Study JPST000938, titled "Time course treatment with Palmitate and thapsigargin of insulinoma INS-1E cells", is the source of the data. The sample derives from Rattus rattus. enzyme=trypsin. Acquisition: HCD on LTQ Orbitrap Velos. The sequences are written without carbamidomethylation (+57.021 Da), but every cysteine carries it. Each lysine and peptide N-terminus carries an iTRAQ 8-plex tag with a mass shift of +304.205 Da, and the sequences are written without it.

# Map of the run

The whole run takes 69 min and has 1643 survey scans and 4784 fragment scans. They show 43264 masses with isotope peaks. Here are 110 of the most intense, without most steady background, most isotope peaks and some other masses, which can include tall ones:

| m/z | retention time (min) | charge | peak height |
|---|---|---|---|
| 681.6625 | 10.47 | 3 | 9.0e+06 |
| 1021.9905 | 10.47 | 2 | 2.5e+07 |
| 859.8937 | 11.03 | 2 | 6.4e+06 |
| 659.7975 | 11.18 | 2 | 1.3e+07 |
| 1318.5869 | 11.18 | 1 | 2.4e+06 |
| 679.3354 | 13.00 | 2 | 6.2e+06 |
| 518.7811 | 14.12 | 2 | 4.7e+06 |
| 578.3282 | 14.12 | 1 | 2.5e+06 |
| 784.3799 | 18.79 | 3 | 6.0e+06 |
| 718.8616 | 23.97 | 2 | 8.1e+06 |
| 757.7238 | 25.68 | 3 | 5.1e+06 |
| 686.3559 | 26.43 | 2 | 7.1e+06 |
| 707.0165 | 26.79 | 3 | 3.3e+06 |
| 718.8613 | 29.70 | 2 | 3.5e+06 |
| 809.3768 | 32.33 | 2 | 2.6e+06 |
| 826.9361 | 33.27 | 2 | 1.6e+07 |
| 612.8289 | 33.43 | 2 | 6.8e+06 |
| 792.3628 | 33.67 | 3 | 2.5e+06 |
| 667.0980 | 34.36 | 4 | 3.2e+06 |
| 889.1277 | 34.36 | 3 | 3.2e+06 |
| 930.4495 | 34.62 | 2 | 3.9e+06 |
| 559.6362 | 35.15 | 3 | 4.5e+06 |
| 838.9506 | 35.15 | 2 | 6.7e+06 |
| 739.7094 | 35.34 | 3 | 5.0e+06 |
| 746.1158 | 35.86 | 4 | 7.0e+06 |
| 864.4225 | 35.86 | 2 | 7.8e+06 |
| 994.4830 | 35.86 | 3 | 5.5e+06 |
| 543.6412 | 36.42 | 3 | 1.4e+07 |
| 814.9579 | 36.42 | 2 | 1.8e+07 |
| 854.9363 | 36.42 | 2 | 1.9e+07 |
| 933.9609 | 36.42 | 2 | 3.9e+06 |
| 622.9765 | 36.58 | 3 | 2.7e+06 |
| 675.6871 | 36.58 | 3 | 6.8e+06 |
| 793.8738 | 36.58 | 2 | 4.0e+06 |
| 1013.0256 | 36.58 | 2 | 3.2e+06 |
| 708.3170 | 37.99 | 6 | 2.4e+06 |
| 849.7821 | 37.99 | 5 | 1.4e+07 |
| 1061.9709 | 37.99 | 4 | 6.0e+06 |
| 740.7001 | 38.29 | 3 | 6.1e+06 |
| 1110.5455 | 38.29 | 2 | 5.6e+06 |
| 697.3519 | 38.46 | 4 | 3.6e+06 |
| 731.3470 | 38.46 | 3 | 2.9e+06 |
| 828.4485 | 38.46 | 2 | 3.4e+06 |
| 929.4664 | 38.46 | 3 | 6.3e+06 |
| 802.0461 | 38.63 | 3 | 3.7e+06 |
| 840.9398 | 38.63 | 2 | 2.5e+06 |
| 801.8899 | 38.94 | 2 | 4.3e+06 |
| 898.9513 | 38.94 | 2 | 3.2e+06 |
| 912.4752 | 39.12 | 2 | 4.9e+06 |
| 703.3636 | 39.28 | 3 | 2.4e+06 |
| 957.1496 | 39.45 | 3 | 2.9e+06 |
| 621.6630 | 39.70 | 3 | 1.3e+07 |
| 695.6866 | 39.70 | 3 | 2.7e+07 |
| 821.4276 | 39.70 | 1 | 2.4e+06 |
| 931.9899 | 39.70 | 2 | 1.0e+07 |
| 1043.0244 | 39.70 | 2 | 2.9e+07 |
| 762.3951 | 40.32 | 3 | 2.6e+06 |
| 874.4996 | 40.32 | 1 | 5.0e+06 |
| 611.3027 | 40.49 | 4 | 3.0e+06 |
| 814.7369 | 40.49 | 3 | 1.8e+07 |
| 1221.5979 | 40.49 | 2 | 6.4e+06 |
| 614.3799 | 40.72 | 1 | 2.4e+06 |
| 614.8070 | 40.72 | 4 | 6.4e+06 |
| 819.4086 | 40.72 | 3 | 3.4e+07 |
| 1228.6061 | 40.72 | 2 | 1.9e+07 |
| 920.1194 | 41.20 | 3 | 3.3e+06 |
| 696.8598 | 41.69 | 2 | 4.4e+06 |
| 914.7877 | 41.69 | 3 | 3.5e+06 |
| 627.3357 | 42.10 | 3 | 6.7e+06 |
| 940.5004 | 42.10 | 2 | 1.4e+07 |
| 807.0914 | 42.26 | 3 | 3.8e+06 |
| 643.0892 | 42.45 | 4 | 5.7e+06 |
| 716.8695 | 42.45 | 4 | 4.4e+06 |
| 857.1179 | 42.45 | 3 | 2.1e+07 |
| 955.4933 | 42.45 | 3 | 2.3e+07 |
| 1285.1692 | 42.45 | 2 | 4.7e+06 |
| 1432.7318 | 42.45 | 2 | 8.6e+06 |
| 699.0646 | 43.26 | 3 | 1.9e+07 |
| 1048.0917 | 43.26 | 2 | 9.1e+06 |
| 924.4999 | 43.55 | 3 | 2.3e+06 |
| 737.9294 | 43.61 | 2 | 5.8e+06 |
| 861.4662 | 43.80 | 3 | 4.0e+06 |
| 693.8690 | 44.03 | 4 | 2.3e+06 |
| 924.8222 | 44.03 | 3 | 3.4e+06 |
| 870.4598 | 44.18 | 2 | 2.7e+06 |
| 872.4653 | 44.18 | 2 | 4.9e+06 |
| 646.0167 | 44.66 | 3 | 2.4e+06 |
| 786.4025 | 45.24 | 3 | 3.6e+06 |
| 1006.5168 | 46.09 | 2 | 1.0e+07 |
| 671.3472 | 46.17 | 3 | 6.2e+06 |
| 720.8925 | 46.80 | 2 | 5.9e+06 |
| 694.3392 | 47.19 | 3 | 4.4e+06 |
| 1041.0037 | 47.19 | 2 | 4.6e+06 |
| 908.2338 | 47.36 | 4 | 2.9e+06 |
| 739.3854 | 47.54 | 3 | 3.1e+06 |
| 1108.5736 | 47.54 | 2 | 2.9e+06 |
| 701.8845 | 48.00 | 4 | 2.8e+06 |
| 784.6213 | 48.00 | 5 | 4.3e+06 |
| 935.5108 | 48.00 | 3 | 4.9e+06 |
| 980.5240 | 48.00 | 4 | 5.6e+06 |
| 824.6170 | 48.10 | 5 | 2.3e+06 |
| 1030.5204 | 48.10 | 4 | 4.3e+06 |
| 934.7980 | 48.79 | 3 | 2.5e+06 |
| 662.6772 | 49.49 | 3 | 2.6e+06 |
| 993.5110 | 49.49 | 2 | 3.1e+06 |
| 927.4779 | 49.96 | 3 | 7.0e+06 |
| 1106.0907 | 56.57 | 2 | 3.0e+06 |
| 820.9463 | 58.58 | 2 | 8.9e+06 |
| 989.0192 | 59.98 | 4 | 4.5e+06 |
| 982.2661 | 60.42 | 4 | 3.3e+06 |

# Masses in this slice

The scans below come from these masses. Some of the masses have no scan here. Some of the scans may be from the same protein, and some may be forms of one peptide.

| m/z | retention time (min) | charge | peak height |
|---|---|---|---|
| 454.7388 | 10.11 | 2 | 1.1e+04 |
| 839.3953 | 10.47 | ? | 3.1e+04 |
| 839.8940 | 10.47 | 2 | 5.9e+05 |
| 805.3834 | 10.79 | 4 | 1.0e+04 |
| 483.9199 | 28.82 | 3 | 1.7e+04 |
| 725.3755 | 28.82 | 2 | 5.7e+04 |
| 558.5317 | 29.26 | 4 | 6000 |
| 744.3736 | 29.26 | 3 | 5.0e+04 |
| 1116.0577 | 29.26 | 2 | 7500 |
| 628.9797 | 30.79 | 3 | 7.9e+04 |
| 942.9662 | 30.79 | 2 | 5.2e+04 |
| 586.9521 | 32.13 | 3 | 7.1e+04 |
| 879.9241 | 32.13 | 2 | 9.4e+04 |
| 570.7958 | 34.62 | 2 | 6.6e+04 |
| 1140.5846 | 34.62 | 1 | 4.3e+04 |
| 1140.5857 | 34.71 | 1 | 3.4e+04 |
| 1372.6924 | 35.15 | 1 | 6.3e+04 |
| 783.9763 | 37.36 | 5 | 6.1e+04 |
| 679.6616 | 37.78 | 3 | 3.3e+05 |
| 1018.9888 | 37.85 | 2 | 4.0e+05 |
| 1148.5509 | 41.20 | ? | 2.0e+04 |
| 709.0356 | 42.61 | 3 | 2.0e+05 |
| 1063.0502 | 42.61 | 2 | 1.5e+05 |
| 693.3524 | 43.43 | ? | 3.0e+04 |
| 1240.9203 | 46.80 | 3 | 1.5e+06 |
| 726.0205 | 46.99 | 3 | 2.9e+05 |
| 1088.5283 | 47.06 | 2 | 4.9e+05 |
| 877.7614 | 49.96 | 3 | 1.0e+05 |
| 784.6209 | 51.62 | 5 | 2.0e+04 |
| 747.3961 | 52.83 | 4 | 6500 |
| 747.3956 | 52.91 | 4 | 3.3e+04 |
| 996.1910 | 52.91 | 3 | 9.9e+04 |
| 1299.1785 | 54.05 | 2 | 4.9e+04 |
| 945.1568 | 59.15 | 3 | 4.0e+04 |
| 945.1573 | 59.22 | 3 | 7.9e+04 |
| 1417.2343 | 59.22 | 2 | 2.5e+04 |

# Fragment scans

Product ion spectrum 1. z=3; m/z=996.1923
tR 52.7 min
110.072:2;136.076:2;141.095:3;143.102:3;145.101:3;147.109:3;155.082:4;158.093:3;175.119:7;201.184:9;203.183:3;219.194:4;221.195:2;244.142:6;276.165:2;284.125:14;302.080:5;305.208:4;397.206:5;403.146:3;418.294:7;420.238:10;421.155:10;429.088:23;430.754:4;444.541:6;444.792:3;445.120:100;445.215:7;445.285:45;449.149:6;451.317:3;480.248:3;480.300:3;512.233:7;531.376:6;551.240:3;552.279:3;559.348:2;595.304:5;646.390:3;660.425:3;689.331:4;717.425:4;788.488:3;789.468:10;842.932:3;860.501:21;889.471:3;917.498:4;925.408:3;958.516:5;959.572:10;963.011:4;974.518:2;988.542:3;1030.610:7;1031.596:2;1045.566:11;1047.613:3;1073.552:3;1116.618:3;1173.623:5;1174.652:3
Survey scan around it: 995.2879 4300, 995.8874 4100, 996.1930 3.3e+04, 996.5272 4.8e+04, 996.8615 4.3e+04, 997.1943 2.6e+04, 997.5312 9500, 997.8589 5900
First choice: LLEEAVAGSGAPGELDGAGAEAASALLSR (prob. 0.99)
Fragment assignments: y1-NH3 = 158.093, y1 = 175.119, y2-H2O = 244.142, PGE internal = 284.125, tag ion = 305.208, PGEL internal = 397.206, b1 = 418.294, PGELD internal = 512.233, b2 = 531.376, y5 = 559.348, y6 = 646.390, b3 = 660.425, y7 = 717.425, b4 = 789.468, y18++ = 842.932, b5 = 860.501, y9 = 917.498, b6 = 959.572, y10 = 988.542, b7 = 1030.610, b7 iso1 = 1031.596, y11 = 1045.566, y12 = 1116.618, y13 = 1173.623, b9 = 1174.652

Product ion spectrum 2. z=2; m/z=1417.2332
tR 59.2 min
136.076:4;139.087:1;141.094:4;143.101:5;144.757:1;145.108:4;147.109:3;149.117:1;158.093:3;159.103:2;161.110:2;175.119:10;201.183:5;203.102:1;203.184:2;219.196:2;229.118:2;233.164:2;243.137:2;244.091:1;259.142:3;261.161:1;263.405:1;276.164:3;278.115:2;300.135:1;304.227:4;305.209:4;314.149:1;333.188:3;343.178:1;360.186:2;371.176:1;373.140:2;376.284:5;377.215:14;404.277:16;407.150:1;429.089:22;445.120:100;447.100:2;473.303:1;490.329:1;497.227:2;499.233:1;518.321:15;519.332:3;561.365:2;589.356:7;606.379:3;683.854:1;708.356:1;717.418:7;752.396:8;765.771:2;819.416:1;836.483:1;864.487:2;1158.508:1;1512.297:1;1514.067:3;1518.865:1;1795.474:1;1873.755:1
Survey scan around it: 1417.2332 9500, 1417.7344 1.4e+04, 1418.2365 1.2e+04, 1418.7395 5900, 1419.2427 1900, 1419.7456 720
First choice: VNAQFLELYNEEVLDLFDTTR (prob. 0.90)
Fragment assignments: imm. Y = 136.076, y1-NH3 = 158.093, y1 = 175.119, y2-NH3 = 259.142, y2 = 276.164, tag ion = 305.209, NAQ internal = 314.149, y3-NH3 = 360.186, NEE internal = 373.140, a1 = 376.284, y3 = 377.215, b1 = 404.277, YNE internal = 407.150, a2 = 490.329, b2 = 518.321, b2 iso1 = 519.332, a3 = 561.365, b3 = 589.356, b4 = 717.418, y6 = 752.396, a5 = 836.483, b5 = 864.487

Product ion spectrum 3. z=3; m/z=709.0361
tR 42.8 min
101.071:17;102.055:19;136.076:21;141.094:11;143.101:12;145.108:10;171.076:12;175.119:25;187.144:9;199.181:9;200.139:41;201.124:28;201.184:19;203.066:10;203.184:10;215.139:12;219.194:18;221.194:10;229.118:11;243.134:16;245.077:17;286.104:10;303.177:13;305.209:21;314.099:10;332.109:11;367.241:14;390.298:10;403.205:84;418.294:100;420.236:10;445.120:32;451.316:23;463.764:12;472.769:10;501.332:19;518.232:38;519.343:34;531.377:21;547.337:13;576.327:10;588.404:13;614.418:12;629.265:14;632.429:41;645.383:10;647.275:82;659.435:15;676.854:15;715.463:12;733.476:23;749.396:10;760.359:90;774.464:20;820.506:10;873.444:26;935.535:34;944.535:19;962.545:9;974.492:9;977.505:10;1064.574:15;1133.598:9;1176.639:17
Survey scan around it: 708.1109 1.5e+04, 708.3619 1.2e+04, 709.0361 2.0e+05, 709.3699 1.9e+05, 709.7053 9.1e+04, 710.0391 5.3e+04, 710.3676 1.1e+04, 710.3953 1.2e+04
First choice: LTLTSDESTLIEDGNGR (prob. 0.99)
Fragment assignments: imm. E = 102.055, y1 = 175.119, TL-CO internal = 187.144, SD internal = 203.066, TL internal = 215.139, IE internal = 243.134, DE internal = 245.077, tag ion = 305.209, SDE-H2O internal = 314.099, SDE internal = 332.109, a1 = 390.298, y4 = 403.205, b1 = 418.294, b2-H2O = 501.332, y5 = 518.232, b2 = 519.343, b3-H2O = 614.418, y6-H2O = 629.265, b3 = 632.429, y6 = 647.275, b4-H2O = 715.463, b4 = 733.476, y7 = 760.359, b5 = 820.506, y8 = 873.444, b6 = 935.535, y9 = 974.492, b7 = 1064.574, b8-H2O = 1133.598

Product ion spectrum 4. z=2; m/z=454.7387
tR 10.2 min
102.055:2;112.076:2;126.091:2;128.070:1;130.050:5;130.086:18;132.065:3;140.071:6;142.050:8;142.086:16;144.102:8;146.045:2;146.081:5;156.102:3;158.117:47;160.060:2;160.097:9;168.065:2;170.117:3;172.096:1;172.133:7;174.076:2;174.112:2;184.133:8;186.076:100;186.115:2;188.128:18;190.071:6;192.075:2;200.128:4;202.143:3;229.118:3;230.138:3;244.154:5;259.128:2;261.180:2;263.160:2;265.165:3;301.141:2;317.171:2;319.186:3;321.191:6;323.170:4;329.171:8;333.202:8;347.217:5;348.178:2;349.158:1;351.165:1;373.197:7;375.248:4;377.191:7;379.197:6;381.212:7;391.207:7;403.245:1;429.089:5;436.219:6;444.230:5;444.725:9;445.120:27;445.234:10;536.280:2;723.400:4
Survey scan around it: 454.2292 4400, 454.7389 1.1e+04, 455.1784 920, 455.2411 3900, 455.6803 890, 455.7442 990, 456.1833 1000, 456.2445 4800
First choice: none found

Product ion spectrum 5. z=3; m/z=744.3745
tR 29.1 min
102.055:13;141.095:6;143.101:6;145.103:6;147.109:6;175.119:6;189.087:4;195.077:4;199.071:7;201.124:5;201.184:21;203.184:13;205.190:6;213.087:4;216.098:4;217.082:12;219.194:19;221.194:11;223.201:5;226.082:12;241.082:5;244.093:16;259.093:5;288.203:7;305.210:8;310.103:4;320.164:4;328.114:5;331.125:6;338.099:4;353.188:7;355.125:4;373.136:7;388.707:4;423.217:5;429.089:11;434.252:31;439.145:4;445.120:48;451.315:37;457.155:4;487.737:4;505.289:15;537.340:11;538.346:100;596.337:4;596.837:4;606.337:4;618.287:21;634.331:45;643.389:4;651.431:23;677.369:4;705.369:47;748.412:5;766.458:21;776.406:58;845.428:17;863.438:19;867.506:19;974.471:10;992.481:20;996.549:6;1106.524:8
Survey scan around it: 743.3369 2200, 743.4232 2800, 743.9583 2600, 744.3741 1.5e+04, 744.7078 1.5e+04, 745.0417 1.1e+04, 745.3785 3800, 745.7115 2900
First choice: EAEAASENEETDISK (prob. 0.99)
Fragment assignments: imm. E = 102.055, SE-CO internal = 189.087, SE-H2O internal = 199.071, IS internal = 201.124, EN-CO internal = 216.098, SE internal = 217.082, EN-H2O internal = 226.082, EE-H2O internal = 241.082, EN internal = 244.093, EE internal = 259.093, tag ion = 305.210, SEN internal = 331.125, ENE-H2O internal = 355.125, ENE internal = 373.136, b1 = 434.252, y1 = 451.315, b2 = 505.289, y2 = 538.346, a3 = 606.337, b3 = 634.331, y3 = 651.431, a4 = 677.369, b4 = 705.369, a5 = 748.412, y4 = 766.458, b5 = 776.406, b6-H2O = 845.428, b6 = 863.438, y5 = 867.506, b7-H2O = 974.471, b7 = 992.481, y6 = 996.549, b8 = 1106.524

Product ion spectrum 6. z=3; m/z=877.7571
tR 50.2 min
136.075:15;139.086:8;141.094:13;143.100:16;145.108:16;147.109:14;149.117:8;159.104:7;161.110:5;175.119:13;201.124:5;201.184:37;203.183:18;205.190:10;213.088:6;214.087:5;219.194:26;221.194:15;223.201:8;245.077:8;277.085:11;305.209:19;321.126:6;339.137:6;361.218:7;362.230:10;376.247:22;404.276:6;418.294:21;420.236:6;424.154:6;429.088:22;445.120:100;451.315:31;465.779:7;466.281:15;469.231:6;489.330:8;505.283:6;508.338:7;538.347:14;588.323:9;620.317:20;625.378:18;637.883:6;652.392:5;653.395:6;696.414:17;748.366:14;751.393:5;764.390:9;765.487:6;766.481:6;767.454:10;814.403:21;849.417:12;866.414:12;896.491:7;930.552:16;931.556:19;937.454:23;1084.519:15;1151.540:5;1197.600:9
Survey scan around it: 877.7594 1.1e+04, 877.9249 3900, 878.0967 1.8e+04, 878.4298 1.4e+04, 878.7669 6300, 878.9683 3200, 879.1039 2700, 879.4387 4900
First choice: GPEYDAFLDEFM[+15.9949]EAASSK (prob. 0.90)
Fragment assignments: imm. Y = 136.075, tag ion = 305.209, b1 = 362.230, EFM[+15.9949] internal = 424.154, y1 = 451.315, y2 = 538.347, b3 = 588.323, y3 = 625.378, y4 = 696.414, b4 = 751.393, y5 = 767.454, b5 = 866.414, y6 = 896.491, b6 = 937.454, b7 = 1084.519, b8 = 1197.600

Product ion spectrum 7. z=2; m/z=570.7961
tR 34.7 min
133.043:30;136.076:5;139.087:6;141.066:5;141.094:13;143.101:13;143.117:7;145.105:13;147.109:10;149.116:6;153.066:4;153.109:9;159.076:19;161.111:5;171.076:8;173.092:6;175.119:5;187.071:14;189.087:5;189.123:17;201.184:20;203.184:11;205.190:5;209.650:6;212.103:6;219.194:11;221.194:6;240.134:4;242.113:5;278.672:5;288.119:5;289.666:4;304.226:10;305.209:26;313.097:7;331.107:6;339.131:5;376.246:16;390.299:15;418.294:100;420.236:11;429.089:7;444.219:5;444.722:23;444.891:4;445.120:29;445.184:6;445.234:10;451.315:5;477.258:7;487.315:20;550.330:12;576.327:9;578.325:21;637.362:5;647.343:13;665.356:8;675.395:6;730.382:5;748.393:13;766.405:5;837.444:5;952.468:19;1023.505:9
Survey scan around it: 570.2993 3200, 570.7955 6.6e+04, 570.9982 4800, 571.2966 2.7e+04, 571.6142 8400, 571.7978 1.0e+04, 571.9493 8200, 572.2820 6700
First choice: LCSTADAV (prob. 0.99)
Fragment assignments: imm. C(cam) = 133.043, y2 = 189.123, TAD internal = 288.119, tag ion = 305.209, a1 = 390.299, b1 = 418.294, a2 = 550.330, b2 = 578.325, a3 = 637.362, b3-H2O = 647.343, b3 = 665.356, b4-H2O = 748.393, b4 = 766.405, b5 = 837.444, b6 = 952.468, b7 = 1023.505

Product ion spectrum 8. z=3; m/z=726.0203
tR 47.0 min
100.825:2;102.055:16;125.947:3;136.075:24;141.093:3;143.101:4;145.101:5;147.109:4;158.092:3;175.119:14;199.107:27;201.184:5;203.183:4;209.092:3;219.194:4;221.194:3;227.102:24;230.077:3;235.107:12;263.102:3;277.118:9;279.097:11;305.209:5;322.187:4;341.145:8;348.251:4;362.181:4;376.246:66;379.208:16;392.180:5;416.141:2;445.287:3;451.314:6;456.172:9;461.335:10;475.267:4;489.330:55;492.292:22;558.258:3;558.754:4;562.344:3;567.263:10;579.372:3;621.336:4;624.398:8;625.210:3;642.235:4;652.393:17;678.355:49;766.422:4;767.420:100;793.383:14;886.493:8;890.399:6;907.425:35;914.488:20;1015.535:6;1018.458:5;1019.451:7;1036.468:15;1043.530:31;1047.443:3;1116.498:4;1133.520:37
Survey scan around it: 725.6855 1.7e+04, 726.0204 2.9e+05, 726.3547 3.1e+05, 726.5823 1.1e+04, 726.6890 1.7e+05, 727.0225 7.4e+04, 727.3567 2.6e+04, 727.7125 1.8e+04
First choice: ALYDFEPENDGELGFR (prob. 0.99)
Fragment assignments: imm. E = 102.055, imm. Y = 136.075, y1-NH3 = 158.092, y1 = 175.119, EP-CO internal = 199.107, EP-H2O internal = 209.092, EP internal = 227.102, ND internal = 230.077, DF-CO internal = 235.107, DF internal = 263.102, FE internal = 277.118, YD internal = 279.097, tag ion = 305.209, y2 = 322.187, PEN internal = 341.145, a1 = 348.251, y3-NH3 = 362.181, b1 = 376.246, y3 = 379.208, LYD internal = 392.180, ENDG internal = 416.141, PEND internal = 456.172, a2 = 461.335, y4-NH3 = 475.267, b2 = 489.330, y4 = 492.292, y10-H2O++ = 558.258, y10-NH3++ = 558.754, y10++ = 567.263, y5 = 621.336, a3 = 624.398, PENDGE internal = 642.235, b3 = 652.393, y6 = 678.355, b4 = 767.420, y7 = 793.383, a5 = 886.493, y8-NH3 = 890.399, y8 = 907.425, b5 = 914.488, a6 = 1015.535, y9-H2O = 1018.458, y9 = 1036.468, b6 = 1043.530, y10-NH3 = 1116.498, y10 = 1133.520

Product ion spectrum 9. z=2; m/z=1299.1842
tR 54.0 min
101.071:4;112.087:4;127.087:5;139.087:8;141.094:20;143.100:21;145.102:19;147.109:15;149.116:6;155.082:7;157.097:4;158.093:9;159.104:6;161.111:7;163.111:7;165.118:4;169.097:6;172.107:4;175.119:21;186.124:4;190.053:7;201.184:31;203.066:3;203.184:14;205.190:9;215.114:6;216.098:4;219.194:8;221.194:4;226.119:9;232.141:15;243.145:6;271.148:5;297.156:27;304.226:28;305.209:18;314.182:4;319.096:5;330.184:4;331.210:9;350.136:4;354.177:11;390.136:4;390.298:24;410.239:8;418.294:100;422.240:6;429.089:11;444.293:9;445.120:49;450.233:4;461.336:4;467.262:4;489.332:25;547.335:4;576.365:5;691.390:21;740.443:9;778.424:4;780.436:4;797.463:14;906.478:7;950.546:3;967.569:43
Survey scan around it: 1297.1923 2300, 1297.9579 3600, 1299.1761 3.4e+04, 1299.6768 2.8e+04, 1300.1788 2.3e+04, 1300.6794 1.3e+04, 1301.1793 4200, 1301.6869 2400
First choice: LASDSQFSDFLDGLGPAQLVGR (prob. 0.99)
Fragment assignments: imm. Q = 101.071, imm. R-NH3 = 112.087, GP-CO internal = 127.087, GP internal = 155.082, VG internal = 157.097, y1-NH3 = 158.093, PA internal = 169.097, y1 = 175.119, SD internal = 203.066, y2-NH3 = 215.114, SQ internal = 216.098, GPA internal = 226.119, y2 = 232.141, PAQ internal = 297.156, tag ion = 305.209, y3-NH3 = 314.182, y3 = 331.210, FSD internal = 350.136, GPAQ internal = 354.177, a1 = 390.298, PAQL internal = 410.239, b1 = 418.294, y4 = 444.293, a2 = 461.336, b2 = 489.332, b3 = 576.365, b4 = 691.390, y7 = 740.443, b5 = 778.424, y8-NH3 = 780.436, y8 = 797.463, b6 = 906.478, y10-NH3 = 950.546, y10 = 967.569

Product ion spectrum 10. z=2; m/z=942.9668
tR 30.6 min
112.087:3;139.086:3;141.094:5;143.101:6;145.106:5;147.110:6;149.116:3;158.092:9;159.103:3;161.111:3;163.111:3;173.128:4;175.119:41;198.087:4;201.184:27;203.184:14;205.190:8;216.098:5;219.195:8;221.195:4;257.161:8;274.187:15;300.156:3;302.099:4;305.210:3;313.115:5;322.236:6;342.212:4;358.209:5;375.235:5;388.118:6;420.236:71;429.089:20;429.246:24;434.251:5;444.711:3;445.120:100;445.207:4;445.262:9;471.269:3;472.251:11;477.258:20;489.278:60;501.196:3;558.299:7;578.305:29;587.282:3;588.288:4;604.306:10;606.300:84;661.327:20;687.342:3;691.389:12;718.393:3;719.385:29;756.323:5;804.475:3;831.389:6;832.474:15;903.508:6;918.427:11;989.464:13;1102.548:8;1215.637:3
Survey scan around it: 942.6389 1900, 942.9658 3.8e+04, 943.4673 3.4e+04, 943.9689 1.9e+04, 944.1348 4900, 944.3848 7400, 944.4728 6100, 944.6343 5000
First choice: DGEILASGSM[+15.9949]DNTVR (prob. 0.99)
Fragment assignments: imm. R-NH3 = 112.087, y1-NH3 = 158.092, y1 = 175.119, NT-H2O internal = 198.087, NT internal = 216.098, y2-NH3 = 257.161, y2 = 274.187, GEI internal = 300.156, tag ion = 305.210, y3-NH3 = 358.209, y3 = 375.235, b1 = 420.236, y4-H2O = 471.269, y4-NH3 = 472.251, b2 = 477.258, y4 = 489.278, a3 = 578.305, y5-NH3 = 587.282, b3-H2O = 588.288, y5 = 604.306, b3 = 606.300, y6-CH4SO = 687.342, a4 = 691.389, b4 = 719.385, a5 = 804.475, y8-CH4SO = 831.389, b5 = 832.474, b6 = 903.508, y9-CH4SO = 918.427, y10-CH4SO = 989.464, y11-CH4SO = 1102.548, y12-CH4SO = 1215.637

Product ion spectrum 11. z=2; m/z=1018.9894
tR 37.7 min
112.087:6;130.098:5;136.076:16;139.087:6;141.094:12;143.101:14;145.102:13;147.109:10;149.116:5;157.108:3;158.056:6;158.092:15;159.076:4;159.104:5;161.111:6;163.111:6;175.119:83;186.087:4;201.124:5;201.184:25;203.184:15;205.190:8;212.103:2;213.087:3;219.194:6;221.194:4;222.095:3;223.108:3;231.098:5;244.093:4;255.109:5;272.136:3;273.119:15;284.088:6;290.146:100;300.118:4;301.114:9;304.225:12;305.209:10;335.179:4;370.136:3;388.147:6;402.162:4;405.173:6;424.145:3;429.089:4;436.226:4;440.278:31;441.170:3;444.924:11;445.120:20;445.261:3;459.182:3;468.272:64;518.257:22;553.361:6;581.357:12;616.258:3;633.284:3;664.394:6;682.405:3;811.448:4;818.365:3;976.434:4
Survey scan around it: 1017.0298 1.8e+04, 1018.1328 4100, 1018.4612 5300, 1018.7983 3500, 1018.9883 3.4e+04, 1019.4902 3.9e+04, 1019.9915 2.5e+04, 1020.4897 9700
First choice: YLTESYGTGQDIDDR (prob. 0.99)
Fragment assignments: imm. R-NH3 = 112.087, imm. Y = 136.076, y1-H2O = 157.108, y1-NH3 = 158.092, GT internal = 159.076, y1 = 175.119, GQ internal = 186.087, TE-H2O internal = 213.087, TE internal = 231.098, QD internal = 244.093, y2-H2O = 272.136, y2-NH3 = 273.119, y2 = 290.146, GQD internal = 301.114, tag ion = 305.209, y3-NH3 = 388.147, TGQD internal = 402.162, y3 = 405.173, a1 = 440.278, b1 = 468.272, y4 = 518.257, a2 = 553.361, b2 = 581.357, y5-NH3 = 616.258, y5 = 633.284, b3-H2O = 664.394, b3 = 682.405, b4 = 811.448, y7 = 818.365, y9 = 976.434

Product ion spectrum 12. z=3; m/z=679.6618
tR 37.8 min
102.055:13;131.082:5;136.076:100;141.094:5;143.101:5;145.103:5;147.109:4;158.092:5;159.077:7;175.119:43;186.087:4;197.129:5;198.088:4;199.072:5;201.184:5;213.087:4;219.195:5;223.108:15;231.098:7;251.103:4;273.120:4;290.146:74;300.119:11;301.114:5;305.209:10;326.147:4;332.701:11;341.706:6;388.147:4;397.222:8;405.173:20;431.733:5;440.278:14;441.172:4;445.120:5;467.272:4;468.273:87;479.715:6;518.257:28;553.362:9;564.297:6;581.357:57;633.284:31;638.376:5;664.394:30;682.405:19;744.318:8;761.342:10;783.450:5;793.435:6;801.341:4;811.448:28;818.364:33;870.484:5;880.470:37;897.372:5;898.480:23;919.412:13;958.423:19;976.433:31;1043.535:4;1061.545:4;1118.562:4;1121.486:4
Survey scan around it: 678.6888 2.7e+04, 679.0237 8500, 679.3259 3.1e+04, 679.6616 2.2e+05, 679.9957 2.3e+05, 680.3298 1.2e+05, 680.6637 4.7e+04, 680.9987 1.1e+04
The same neutral mass as scan 11, at another charge and at about the same time. The peaks in common include that scan's b4, y1, y2, y3, y4, y5, y7 and y9.
First choice: YLTESYGTGQDIDDR (prob. 0.99)
Fragment assignments: imm. E = 102.055, GT-CO internal = 131.082, imm. Y = 136.076, y1-NH3 = 158.092, GT internal = 159.077, y1 = 175.119, GQ internal = 186.087, TE-H2O internal = 213.087, SY-CO internal = 223.108, TE internal = 231.098, SY internal = 251.103, y2-NH3 = 273.120, y2 = 290.146, GQD internal = 301.114, tag ion = 305.209, y3-NH3 = 388.147, y3 = 405.173, a1 = 440.278, b1 = 468.273, y9-H2O++ = 479.715, y4 = 518.257, a2 = 553.362, b2 = 581.357, y5 = 633.284, b3-H2O = 664.394, b3 = 682.405, y6-NH3 = 744.318, y6 = 761.342, a4 = 783.450, b4-H2O = 793.435, y7-NH3 = 801.341, b4 = 811.448, y7 = 818.364, a5 = 870.484, b5-H2O = 880.470, b5 = 898.480, y8 = 919.412, y9-H2O = 958.423, y9 = 976.433, b6-H2O = 1043.535, b6 = 1061.545, b7 = 1118.562, y10-H2O = 1121.486

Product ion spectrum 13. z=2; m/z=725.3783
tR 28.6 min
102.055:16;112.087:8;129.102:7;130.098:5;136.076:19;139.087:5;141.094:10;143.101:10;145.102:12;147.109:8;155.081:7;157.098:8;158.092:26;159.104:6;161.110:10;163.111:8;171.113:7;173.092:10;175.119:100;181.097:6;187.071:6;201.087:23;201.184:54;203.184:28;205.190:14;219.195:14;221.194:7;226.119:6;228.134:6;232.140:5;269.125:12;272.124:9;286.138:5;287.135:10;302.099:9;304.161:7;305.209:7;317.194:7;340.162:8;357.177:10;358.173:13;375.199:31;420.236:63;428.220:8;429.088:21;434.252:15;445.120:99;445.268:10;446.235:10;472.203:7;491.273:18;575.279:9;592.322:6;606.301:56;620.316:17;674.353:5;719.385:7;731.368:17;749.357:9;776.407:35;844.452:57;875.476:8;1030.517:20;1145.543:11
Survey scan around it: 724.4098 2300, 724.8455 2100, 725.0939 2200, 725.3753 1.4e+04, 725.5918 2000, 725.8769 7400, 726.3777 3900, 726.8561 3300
First choice: DADIGVAEAER (prob. 0.99)
Fragment assignments: imm. E = 102.055, imm. R-NH3 = 112.087, GV-CO internal = 129.102, GV internal = 157.098, y1-NH3 = 158.092, IG internal = 171.113, AE-CO internal = 173.092, y1 = 175.119, AD internal = 187.071, AE internal = 201.087, GVA internal = 228.134, AEA internal = 272.124, DIG internal = 286.138, y2-NH3 = 287.135, y2 = 304.161, tag ion = 305.209, ADIG internal = 357.177, y3-NH3 = 358.173, y3 = 375.199, b1 = 420.236, b2 = 491.273, y5 = 575.279, b3 = 606.301, y6 = 674.353, b4 = 719.385, y7 = 731.368, b5 = 776.407, y8 = 844.452, b6 = 875.476, y10 = 1030.517

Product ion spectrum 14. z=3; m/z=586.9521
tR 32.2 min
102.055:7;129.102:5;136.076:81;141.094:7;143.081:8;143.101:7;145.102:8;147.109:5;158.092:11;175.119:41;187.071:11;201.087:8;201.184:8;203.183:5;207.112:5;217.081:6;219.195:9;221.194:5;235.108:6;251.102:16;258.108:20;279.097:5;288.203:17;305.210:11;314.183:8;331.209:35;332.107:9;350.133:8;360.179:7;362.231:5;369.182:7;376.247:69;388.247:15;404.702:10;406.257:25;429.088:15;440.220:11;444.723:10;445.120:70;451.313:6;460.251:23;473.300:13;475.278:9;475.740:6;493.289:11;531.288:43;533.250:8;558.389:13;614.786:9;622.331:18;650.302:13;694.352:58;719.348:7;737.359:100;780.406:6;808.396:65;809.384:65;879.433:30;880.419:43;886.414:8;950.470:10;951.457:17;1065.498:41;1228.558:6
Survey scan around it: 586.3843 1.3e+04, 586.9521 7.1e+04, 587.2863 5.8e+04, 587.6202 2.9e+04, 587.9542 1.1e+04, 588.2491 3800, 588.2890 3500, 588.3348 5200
First choice: TSEDAAADYAEGVR (prob. 0.99)
Fragment assignments: imm. E = 102.055, imm. Y = 136.076, AA internal = 143.081, y1-NH3 = 158.092, y1 = 175.119, DA internal = 187.071, AE internal = 201.087, YA-CO internal = 207.112, SE internal = 217.081, YA internal = 235.108, DY-CO internal = 251.102, DAA internal = 258.108, DY internal = 279.097, tag ion = 305.210, y3-NH3 = 314.183, y3 = 331.209, SED internal = 332.107, ADY internal = 350.133, b1 = 406.257, y4 = 460.251, b2-H2O = 475.278, b2 = 493.289, y5 = 531.288, b3 = 622.331, y6 = 694.352, b4-H2O = 719.348, b4 = 737.359, a5 = 780.406, b5 = 808.396, y7 = 809.384, b6 = 879.433, y8 = 880.419, b7 = 950.470, y9 = 951.457, b8 = 1065.498, b9 = 1228.558

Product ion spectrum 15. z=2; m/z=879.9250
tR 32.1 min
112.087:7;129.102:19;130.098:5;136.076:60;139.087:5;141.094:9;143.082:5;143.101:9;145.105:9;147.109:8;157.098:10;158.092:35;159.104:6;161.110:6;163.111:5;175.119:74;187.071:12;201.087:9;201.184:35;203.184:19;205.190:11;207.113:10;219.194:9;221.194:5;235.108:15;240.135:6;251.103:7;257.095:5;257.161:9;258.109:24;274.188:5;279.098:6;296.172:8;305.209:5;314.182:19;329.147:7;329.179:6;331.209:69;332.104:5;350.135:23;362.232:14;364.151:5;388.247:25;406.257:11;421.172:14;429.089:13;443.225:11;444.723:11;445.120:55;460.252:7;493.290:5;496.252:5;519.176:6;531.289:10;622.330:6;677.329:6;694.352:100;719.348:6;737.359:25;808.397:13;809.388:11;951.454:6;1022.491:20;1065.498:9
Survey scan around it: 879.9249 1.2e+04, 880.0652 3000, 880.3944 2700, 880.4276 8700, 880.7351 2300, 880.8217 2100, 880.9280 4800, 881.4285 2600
Same neutral mass as scan 14, in a different charge state and at about the same time. Recurring here: scan 14's b8, y1, y3, y4, y5, y6, y7 and y9.
First choice: TSEDAAADYAEGVR (prob. 0.99)
Fragment assignments: imm. R-NH3 = 112.087, GV-CO internal = 129.102, imm. Y = 136.076, AA internal = 143.082, GV internal = 157.098, y1-NH3 = 158.092, y1 = 175.119, DA internal = 187.071, AE internal = 201.087, YA-CO internal = 207.113, YA internal = 235.108, DY-CO internal = 251.103, y2-NH3 = 257.161, DAA internal = 258.109, y2 = 274.188, DY internal = 279.098, tag ion = 305.209, y3-NH3 = 314.182, DAAA internal = 329.147, y3 = 331.209, SED internal = 332.104, ADY internal = 350.135, YAE internal = 364.151, b1 = 406.257, AADY internal = 421.172, y4-NH3 = 443.225, y4 = 460.252, b2 = 493.290, y5 = 531.289, b3 = 622.330, y6-NH3 = 677.329, y6 = 694.352, b4-H2O = 719.348, b4 = 737.359, b5 = 808.397, y7 = 809.388, y9 = 951.454, y10 = 1022.491, b8 = 1065.498

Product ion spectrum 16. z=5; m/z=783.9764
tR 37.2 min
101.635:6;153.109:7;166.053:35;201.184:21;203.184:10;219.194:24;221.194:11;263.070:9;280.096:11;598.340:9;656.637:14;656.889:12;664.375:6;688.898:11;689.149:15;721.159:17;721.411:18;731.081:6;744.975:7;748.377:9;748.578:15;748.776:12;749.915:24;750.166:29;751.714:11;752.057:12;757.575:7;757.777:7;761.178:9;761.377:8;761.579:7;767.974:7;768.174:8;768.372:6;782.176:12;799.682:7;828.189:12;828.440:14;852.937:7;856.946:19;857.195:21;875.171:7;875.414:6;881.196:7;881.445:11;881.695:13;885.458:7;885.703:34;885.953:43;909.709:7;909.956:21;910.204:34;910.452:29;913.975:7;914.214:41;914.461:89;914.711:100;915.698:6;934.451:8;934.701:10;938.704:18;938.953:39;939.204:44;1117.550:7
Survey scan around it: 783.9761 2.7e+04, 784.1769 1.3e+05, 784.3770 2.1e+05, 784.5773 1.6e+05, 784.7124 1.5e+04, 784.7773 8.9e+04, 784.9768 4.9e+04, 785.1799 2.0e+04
First choice: not identified

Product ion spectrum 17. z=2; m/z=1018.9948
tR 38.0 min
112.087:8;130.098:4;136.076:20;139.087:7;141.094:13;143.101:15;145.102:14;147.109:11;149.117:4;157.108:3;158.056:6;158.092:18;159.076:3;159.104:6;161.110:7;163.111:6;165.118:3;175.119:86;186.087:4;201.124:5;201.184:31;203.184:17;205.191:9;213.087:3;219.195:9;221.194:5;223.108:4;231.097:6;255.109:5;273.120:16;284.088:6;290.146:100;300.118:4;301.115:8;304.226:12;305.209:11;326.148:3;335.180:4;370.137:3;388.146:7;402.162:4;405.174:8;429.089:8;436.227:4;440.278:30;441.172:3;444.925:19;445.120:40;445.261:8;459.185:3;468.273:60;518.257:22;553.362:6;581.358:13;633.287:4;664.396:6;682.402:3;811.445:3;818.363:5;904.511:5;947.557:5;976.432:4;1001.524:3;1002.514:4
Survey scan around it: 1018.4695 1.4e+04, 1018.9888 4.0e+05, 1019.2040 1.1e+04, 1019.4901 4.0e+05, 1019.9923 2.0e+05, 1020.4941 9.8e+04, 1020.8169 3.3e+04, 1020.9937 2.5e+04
Same precursor as scan 11 and at about the same time. The peaks in common include that scan's b4, y1, y2, y3, y4, y5, y7 and y9.
First choice: YLTESYGTGQDIDDR (prob. 0.90)
Fragment assignments: imm. R-NH3 = 112.087, imm. Y = 136.076, y1-H2O = 157.108, y1-NH3 = 158.092, GT internal = 159.076, y1 = 175.119, GQ internal = 186.087, TE-H2O internal = 213.087, TE internal = 231.097, y2-NH3 = 273.120, y2 = 290.146, GQD internal = 301.115, tag ion = 305.209, y3-NH3 = 388.146, TGQD internal = 402.162, y3 = 405.174, a1 = 440.278, b1 = 468.273, y4 = 518.257, a2 = 553.362, b2 = 581.358, y5 = 633.287, b3-H2O = 664.396, b3 = 682.402, b4 = 811.445, y7 = 818.363, y9 = 976.432

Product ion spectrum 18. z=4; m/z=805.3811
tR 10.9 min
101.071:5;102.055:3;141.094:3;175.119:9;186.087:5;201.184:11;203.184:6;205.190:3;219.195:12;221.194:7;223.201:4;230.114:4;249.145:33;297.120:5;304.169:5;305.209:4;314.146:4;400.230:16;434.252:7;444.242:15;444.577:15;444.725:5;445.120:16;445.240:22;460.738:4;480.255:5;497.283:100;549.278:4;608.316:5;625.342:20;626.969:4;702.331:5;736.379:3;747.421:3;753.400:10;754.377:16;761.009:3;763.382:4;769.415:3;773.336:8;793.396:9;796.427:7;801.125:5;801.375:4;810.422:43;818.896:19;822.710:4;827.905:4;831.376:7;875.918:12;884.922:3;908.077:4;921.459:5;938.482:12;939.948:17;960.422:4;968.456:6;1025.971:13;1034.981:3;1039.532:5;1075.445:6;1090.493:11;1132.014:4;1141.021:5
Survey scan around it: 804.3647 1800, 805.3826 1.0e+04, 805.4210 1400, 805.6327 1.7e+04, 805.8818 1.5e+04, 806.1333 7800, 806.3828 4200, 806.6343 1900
First choice: no reliable match

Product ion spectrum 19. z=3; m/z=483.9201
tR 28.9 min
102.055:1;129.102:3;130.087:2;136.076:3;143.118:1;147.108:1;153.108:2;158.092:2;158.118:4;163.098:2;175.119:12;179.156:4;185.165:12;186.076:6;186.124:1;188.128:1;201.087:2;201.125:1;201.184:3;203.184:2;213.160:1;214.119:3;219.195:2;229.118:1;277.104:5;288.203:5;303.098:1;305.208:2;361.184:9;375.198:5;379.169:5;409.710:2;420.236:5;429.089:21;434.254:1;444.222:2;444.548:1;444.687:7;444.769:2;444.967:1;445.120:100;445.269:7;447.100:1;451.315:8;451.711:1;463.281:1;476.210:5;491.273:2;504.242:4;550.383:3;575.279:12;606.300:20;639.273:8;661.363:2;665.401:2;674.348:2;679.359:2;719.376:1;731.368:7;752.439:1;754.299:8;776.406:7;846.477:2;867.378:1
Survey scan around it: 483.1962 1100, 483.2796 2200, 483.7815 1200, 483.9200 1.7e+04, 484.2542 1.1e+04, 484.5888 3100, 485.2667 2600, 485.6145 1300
Same neutral mass as scan 13, at another charge and at about the same time. Shared peaks include scan 13's b3, b4, b5, y1, y3, y5, y6 and y7.
First choice: DADIGVAEAER (prob. 0.99)
Fragment assignments: imm. E = 102.055, y1-NH3 = 158.092, y1 = 175.119, tag ion = 305.208, y3 = 375.198, b1 = 420.236, a2 = 463.281, b2 = 491.273, y4 = 504.242, y5 = 575.279, b3 = 606.300, y6 = 674.348, b4 = 719.376, y7 = 731.368, b5 = 776.406

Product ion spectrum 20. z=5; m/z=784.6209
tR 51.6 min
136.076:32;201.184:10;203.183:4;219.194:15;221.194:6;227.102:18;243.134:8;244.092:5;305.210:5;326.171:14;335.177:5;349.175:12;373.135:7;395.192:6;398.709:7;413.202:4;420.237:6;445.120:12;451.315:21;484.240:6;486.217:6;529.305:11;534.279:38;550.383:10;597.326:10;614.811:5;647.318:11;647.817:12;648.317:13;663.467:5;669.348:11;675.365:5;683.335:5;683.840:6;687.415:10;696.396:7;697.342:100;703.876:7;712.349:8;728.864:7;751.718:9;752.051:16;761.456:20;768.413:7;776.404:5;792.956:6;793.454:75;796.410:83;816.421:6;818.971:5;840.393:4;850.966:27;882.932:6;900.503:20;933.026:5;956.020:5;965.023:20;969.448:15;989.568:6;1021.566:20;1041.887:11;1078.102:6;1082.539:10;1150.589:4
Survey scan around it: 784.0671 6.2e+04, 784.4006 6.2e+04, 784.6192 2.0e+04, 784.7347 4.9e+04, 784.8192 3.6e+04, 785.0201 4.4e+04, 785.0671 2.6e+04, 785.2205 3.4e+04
First choice: DNYVPEVSALDQEIIEVDPDTKEM[+15.9949]LK (prob. 0.90)
Fragment assignments: imm. Y = 136.076, PE internal = 227.102, EI internal = 243.134, DQ internal = 244.092, tag ion = 305.210, VPE internal = 326.171, DQE internal = 373.135, PEVS internal = 413.202, b1 = 420.237, y1 = 451.315, PEVSA internal = 484.240, LDQE internal = 486.217, y8+++ = 529.305, b2 = 534.279, PEVSAL internal = 597.326, a3 = 669.348, y6++ = 687.415, b3 = 697.342, y8-CH4SO++ = 761.456, a4 = 768.413, y8++ = 793.454, b4 = 796.410, y9-CH4SO++ = 818.971, y9++ = 850.966, y10++ = 900.503, y11-CH4SO++ = 933.026, y11-H2O++ = 956.020, y11++ = 965.023, y12-CH4SO++ = 989.568, y12++ = 1021.566, y22+++ = 1041.887, y13++ = 1078.102

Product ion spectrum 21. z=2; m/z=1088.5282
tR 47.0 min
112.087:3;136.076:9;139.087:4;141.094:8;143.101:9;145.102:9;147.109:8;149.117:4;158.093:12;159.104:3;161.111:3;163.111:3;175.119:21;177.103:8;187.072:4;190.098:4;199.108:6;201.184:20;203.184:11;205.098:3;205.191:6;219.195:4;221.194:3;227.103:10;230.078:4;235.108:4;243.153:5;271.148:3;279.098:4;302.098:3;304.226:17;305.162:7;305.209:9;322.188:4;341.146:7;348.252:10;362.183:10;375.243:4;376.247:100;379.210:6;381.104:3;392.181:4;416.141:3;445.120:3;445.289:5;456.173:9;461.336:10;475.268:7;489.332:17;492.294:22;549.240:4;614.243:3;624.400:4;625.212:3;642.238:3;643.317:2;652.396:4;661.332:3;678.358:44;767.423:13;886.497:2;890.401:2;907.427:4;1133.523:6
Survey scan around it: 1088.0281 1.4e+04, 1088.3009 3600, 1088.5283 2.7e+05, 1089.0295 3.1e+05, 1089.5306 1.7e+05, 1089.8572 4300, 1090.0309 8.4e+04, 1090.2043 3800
The same neutral mass as scan 8, in a different charge state and at about the same time. Recurring here: that scan's b4, y1, y2, y3, y4, y6, y8 and y10.
First choice: ALYDFEPENDGELGFR (prob. 0.99)
Fragment assignments: imm. R-NH3 = 112.087, imm. Y = 136.076, y1-NH3 = 158.093, y1 = 175.119, GF-CO internal = 177.103, GE internal = 187.072, EP-CO internal = 199.108, GF internal = 205.098, EP internal = 227.103, ND internal = 230.078, YD internal = 279.098, DGE internal = 302.098, y2-NH3 = 305.162, tag ion = 305.209, y2 = 322.188, PEN internal = 341.146, a1 = 348.252, y3-NH3 = 362.183, b1 = 376.247, y3 = 379.210, LYD internal = 392.181, ENDG internal = 416.141, PEND internal = 456.173, a2 = 461.336, y4-NH3 = 475.268, b2 = 489.332, y4 = 492.294, a3 = 624.400, PENDGE internal = 642.238, b3 = 652.396, y6-NH3 = 661.332, y6 = 678.358, b4 = 767.423, y8-NH3 = 890.401, y8 = 907.427, y10 = 1133.523

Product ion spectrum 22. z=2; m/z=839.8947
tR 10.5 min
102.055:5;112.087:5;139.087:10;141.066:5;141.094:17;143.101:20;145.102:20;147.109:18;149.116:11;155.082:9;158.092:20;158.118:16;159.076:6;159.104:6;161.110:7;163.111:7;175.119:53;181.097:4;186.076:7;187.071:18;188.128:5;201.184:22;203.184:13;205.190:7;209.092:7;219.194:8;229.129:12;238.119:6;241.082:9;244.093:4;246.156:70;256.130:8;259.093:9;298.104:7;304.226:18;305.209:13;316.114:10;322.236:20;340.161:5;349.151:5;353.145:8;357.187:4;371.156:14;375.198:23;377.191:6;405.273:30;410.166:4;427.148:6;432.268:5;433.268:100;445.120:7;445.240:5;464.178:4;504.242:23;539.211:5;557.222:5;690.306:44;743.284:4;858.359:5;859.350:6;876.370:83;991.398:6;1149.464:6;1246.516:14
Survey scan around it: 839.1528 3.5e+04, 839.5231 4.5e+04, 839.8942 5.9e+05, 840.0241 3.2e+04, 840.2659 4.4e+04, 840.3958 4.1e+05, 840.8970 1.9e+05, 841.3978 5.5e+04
First choice: QPGTDGEGEEEAR (prob. 0.99)
Fragment assignments: imm. E = 102.055, imm. R-NH3 = 112.087, GT-H2O internal = 141.066, PG internal = 155.082, y1-NH3 = 158.092, GT internal = 159.076, y1 = 175.119, GE internal = 187.071, y2-NH3 = 229.129, PGT-H2O internal = 238.119, EE-H2O internal = 241.082, GEG internal = 244.093, y2 = 246.156, PGT internal = 256.130, EE internal = 259.093, EGE-H2O internal = 298.104, tag ion = 305.209, EGE internal = 316.114, y3-H2O = 357.187, PGTD internal = 371.156, y3 = 375.198, a1 = 405.273, b1 = 433.268, y4 = 504.242, PGTDGE internal = 557.222, y6 = 690.306, y8-H2O = 858.359, y8-NH3 = 859.350, y8 = 876.370, y9 = 991.398, y11 = 1149.464, y12 = 1246.516

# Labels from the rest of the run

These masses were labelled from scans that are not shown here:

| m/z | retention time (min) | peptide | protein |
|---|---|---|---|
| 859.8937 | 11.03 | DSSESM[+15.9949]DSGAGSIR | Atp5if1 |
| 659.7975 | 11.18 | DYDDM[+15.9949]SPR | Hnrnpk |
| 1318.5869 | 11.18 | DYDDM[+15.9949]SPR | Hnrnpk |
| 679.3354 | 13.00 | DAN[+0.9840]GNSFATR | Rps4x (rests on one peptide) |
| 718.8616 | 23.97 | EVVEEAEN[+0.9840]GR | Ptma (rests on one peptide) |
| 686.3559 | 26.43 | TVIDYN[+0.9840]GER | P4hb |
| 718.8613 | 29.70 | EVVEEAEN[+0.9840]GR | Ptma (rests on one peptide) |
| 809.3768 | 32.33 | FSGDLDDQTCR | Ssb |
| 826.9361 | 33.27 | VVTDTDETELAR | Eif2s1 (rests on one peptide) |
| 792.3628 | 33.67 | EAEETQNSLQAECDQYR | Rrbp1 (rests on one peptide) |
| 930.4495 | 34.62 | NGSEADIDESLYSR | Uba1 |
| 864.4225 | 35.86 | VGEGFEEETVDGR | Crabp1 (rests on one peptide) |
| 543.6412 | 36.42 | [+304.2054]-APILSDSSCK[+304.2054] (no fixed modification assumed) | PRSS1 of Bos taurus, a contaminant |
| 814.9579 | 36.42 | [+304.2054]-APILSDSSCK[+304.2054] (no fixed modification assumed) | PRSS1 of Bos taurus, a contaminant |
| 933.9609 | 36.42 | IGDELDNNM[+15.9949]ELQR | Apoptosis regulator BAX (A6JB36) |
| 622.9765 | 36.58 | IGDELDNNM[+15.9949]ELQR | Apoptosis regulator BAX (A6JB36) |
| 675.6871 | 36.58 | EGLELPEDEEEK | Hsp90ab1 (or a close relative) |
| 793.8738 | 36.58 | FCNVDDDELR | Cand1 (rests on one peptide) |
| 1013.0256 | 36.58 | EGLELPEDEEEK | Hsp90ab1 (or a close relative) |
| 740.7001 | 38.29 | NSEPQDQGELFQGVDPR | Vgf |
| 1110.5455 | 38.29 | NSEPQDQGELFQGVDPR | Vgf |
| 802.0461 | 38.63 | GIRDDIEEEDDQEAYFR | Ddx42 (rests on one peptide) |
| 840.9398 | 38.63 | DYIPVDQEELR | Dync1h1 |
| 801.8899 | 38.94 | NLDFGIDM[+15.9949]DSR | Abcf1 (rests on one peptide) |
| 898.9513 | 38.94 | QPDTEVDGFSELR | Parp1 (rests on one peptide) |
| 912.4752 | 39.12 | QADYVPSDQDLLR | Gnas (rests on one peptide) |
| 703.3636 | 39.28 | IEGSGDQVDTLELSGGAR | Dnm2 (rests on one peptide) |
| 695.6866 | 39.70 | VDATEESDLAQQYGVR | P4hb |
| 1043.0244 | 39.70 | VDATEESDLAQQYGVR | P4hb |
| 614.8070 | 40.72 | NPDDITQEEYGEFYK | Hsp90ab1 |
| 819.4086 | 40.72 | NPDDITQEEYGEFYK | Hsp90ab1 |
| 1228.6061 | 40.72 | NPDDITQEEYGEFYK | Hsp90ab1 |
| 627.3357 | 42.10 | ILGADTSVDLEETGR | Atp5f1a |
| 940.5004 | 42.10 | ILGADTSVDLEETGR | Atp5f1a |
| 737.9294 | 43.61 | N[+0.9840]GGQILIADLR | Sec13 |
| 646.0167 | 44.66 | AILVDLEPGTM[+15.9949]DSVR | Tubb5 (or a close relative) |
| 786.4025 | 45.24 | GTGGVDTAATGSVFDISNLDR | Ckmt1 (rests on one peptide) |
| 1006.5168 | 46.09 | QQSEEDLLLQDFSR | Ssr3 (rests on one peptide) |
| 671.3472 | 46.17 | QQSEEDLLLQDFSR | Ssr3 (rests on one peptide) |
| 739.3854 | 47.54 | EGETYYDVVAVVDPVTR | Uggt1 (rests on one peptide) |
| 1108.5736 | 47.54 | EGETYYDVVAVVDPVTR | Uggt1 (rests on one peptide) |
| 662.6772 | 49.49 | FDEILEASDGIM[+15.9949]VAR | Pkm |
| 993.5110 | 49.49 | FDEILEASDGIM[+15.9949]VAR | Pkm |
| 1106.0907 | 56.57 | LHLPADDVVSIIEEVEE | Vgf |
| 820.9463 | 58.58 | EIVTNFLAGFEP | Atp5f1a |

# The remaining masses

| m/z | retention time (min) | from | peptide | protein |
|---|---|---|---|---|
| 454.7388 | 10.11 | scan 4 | unlabelled | - |
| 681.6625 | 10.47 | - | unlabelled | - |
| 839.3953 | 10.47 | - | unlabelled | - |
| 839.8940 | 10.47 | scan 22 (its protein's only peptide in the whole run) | QPGTDGEGEEEAR | Ankfy1 (rests on one peptide) |
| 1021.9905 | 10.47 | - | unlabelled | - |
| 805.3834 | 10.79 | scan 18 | unlabelled | - |
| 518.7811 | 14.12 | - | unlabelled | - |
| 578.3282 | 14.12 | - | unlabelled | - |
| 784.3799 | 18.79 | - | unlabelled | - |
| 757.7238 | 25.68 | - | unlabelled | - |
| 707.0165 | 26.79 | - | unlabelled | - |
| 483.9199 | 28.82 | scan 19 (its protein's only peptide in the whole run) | DADIGVAEAER | Flot2 (rests on one peptide) |
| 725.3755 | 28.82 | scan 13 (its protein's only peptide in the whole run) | DADIGVAEAER | Flot2 (rests on one peptide) |
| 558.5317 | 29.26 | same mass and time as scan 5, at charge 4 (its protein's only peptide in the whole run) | EAEAASENEETDISK | Fryl (rests on one peptide) |
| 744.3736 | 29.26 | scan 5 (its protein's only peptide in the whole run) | EAEAASENEETDISK | Fryl (rests on one peptide) |
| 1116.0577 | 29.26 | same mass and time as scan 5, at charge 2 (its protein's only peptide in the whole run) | EAEAASENEETDISK | Fryl (rests on one peptide) |
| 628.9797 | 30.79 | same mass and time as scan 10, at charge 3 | DGEILASGSM[+15.9949]DNTVR | Taf5 |
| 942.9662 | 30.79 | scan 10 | DGEILASGSM[+15.9949]DNTVR | Taf5 |
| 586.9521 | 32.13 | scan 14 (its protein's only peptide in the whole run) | TSEDAAADYAEGVR | Dhodh (rests on one peptide) |
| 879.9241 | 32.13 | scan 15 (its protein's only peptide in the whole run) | TSEDAAADYAEGVR | Dhodh (rests on one peptide) |
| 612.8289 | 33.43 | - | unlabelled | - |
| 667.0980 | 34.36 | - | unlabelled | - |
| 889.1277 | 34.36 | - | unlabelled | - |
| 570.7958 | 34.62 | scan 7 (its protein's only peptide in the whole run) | LCSTADAV | Srek1 (rests on one peptide) |
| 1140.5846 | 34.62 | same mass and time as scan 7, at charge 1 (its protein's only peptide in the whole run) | LCSTADAV | Srek1 (rests on one peptide) |
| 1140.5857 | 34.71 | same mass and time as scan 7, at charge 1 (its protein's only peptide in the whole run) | LCSTADAV | Srek1 (rests on one peptide) |
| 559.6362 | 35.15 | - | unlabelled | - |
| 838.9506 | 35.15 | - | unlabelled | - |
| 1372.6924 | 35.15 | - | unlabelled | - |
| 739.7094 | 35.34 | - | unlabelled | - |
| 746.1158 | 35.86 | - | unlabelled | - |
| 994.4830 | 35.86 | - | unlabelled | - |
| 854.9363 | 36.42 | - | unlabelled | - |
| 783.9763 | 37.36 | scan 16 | unlabelled | - |
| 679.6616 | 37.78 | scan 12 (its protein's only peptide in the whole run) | YLTESYGTGQDIDDR | Myo6 (rests on one peptide) |
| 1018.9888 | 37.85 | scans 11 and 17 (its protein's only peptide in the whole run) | YLTESYGTGQDIDDR | Myo6 (rests on one peptide) |
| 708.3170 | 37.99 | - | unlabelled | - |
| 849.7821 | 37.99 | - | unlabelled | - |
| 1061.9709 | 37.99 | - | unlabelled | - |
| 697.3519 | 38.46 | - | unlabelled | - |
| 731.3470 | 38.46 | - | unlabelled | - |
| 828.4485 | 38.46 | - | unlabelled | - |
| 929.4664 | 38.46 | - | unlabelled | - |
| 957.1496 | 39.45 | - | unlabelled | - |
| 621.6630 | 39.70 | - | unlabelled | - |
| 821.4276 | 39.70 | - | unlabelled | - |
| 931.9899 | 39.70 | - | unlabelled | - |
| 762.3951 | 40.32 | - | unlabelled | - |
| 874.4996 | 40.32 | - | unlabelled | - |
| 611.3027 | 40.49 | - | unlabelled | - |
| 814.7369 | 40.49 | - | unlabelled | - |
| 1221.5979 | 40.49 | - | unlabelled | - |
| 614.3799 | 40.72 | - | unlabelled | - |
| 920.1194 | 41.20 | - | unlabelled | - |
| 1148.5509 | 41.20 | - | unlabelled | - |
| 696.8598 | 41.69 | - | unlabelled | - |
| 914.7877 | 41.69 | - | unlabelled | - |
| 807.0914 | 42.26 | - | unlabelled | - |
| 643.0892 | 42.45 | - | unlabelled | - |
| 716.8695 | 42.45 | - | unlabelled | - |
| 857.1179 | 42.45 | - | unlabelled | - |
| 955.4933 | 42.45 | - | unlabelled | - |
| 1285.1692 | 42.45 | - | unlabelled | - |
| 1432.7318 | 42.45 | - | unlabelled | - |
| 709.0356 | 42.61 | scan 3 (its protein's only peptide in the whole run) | LTLTSDESTLIEDGNGR | Serinc1 (rests on one peptide) |
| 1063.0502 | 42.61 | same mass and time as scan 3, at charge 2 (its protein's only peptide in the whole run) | LTLTSDESTLIEDGNGR | Serinc1 (rests on one peptide) |
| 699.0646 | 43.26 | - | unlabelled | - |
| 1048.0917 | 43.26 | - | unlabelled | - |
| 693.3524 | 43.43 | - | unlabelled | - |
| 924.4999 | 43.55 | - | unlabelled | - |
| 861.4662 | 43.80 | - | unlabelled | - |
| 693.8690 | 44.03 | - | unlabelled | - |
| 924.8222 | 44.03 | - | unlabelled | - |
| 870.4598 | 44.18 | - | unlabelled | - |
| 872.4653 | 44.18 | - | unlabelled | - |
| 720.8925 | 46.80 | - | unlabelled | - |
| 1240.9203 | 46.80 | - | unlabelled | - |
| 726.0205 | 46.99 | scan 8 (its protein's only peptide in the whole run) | ALYDFEPENDGELGFR | Sh3gl1 (rests on one peptide) |
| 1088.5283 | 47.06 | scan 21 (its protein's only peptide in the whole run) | ALYDFEPENDGELGFR | Sh3gl1 (rests on one peptide) |
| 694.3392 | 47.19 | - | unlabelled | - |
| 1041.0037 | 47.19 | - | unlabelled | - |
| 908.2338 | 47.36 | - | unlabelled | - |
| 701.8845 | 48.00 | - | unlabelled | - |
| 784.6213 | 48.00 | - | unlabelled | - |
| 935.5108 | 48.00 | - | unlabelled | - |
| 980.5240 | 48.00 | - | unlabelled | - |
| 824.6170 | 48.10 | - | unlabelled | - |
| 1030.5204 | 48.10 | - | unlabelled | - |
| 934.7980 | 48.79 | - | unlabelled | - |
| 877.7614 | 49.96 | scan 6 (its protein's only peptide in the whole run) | GPEYDAFLDEFM[+15.9949]EAASSK | Me1 (rests on one peptide) |
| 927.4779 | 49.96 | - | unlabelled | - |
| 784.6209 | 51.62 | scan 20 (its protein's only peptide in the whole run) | DNYVPEVSALDQEIIEVDPDTKEM[+15.9949]LK | Rps17 (rests on one peptide) |
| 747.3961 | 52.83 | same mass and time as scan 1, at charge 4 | LLEEAVAGSGAPGELDGAGAEAASALLSR | Taf5 |
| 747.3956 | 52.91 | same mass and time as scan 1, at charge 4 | LLEEAVAGSGAPGELDGAGAEAASALLSR | Taf5 |
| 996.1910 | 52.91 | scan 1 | LLEEAVAGSGAPGELDGAGAEAASALLSR | Taf5 |
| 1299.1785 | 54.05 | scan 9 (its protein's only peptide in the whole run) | LASDSQFSDFLDGLGPAQLVGR | Rims2 (rests on one peptide) |
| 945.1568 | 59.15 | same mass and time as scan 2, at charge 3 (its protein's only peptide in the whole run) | VNAQFLELYNEEVLDLFDTTR | Kif21a (rests on one peptide) |
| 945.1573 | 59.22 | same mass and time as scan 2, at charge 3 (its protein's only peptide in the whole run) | VNAQFLELYNEEVLDLFDTTR | Kif21a (rests on one peptide) |
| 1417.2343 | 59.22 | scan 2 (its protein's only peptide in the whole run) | VNAQFLELYNEEVLDLFDTTR | Kif21a (rests on one peptide) |
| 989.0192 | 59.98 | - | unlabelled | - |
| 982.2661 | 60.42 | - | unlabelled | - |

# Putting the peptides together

- Scans 1 and 10: 2 peptides of Transcription initiation factor TFIID subunit 5 (Taf5, A6JHP4, Rattus norvegicus). These scans cover residues 120-148 and 720-734 of its 798 residues.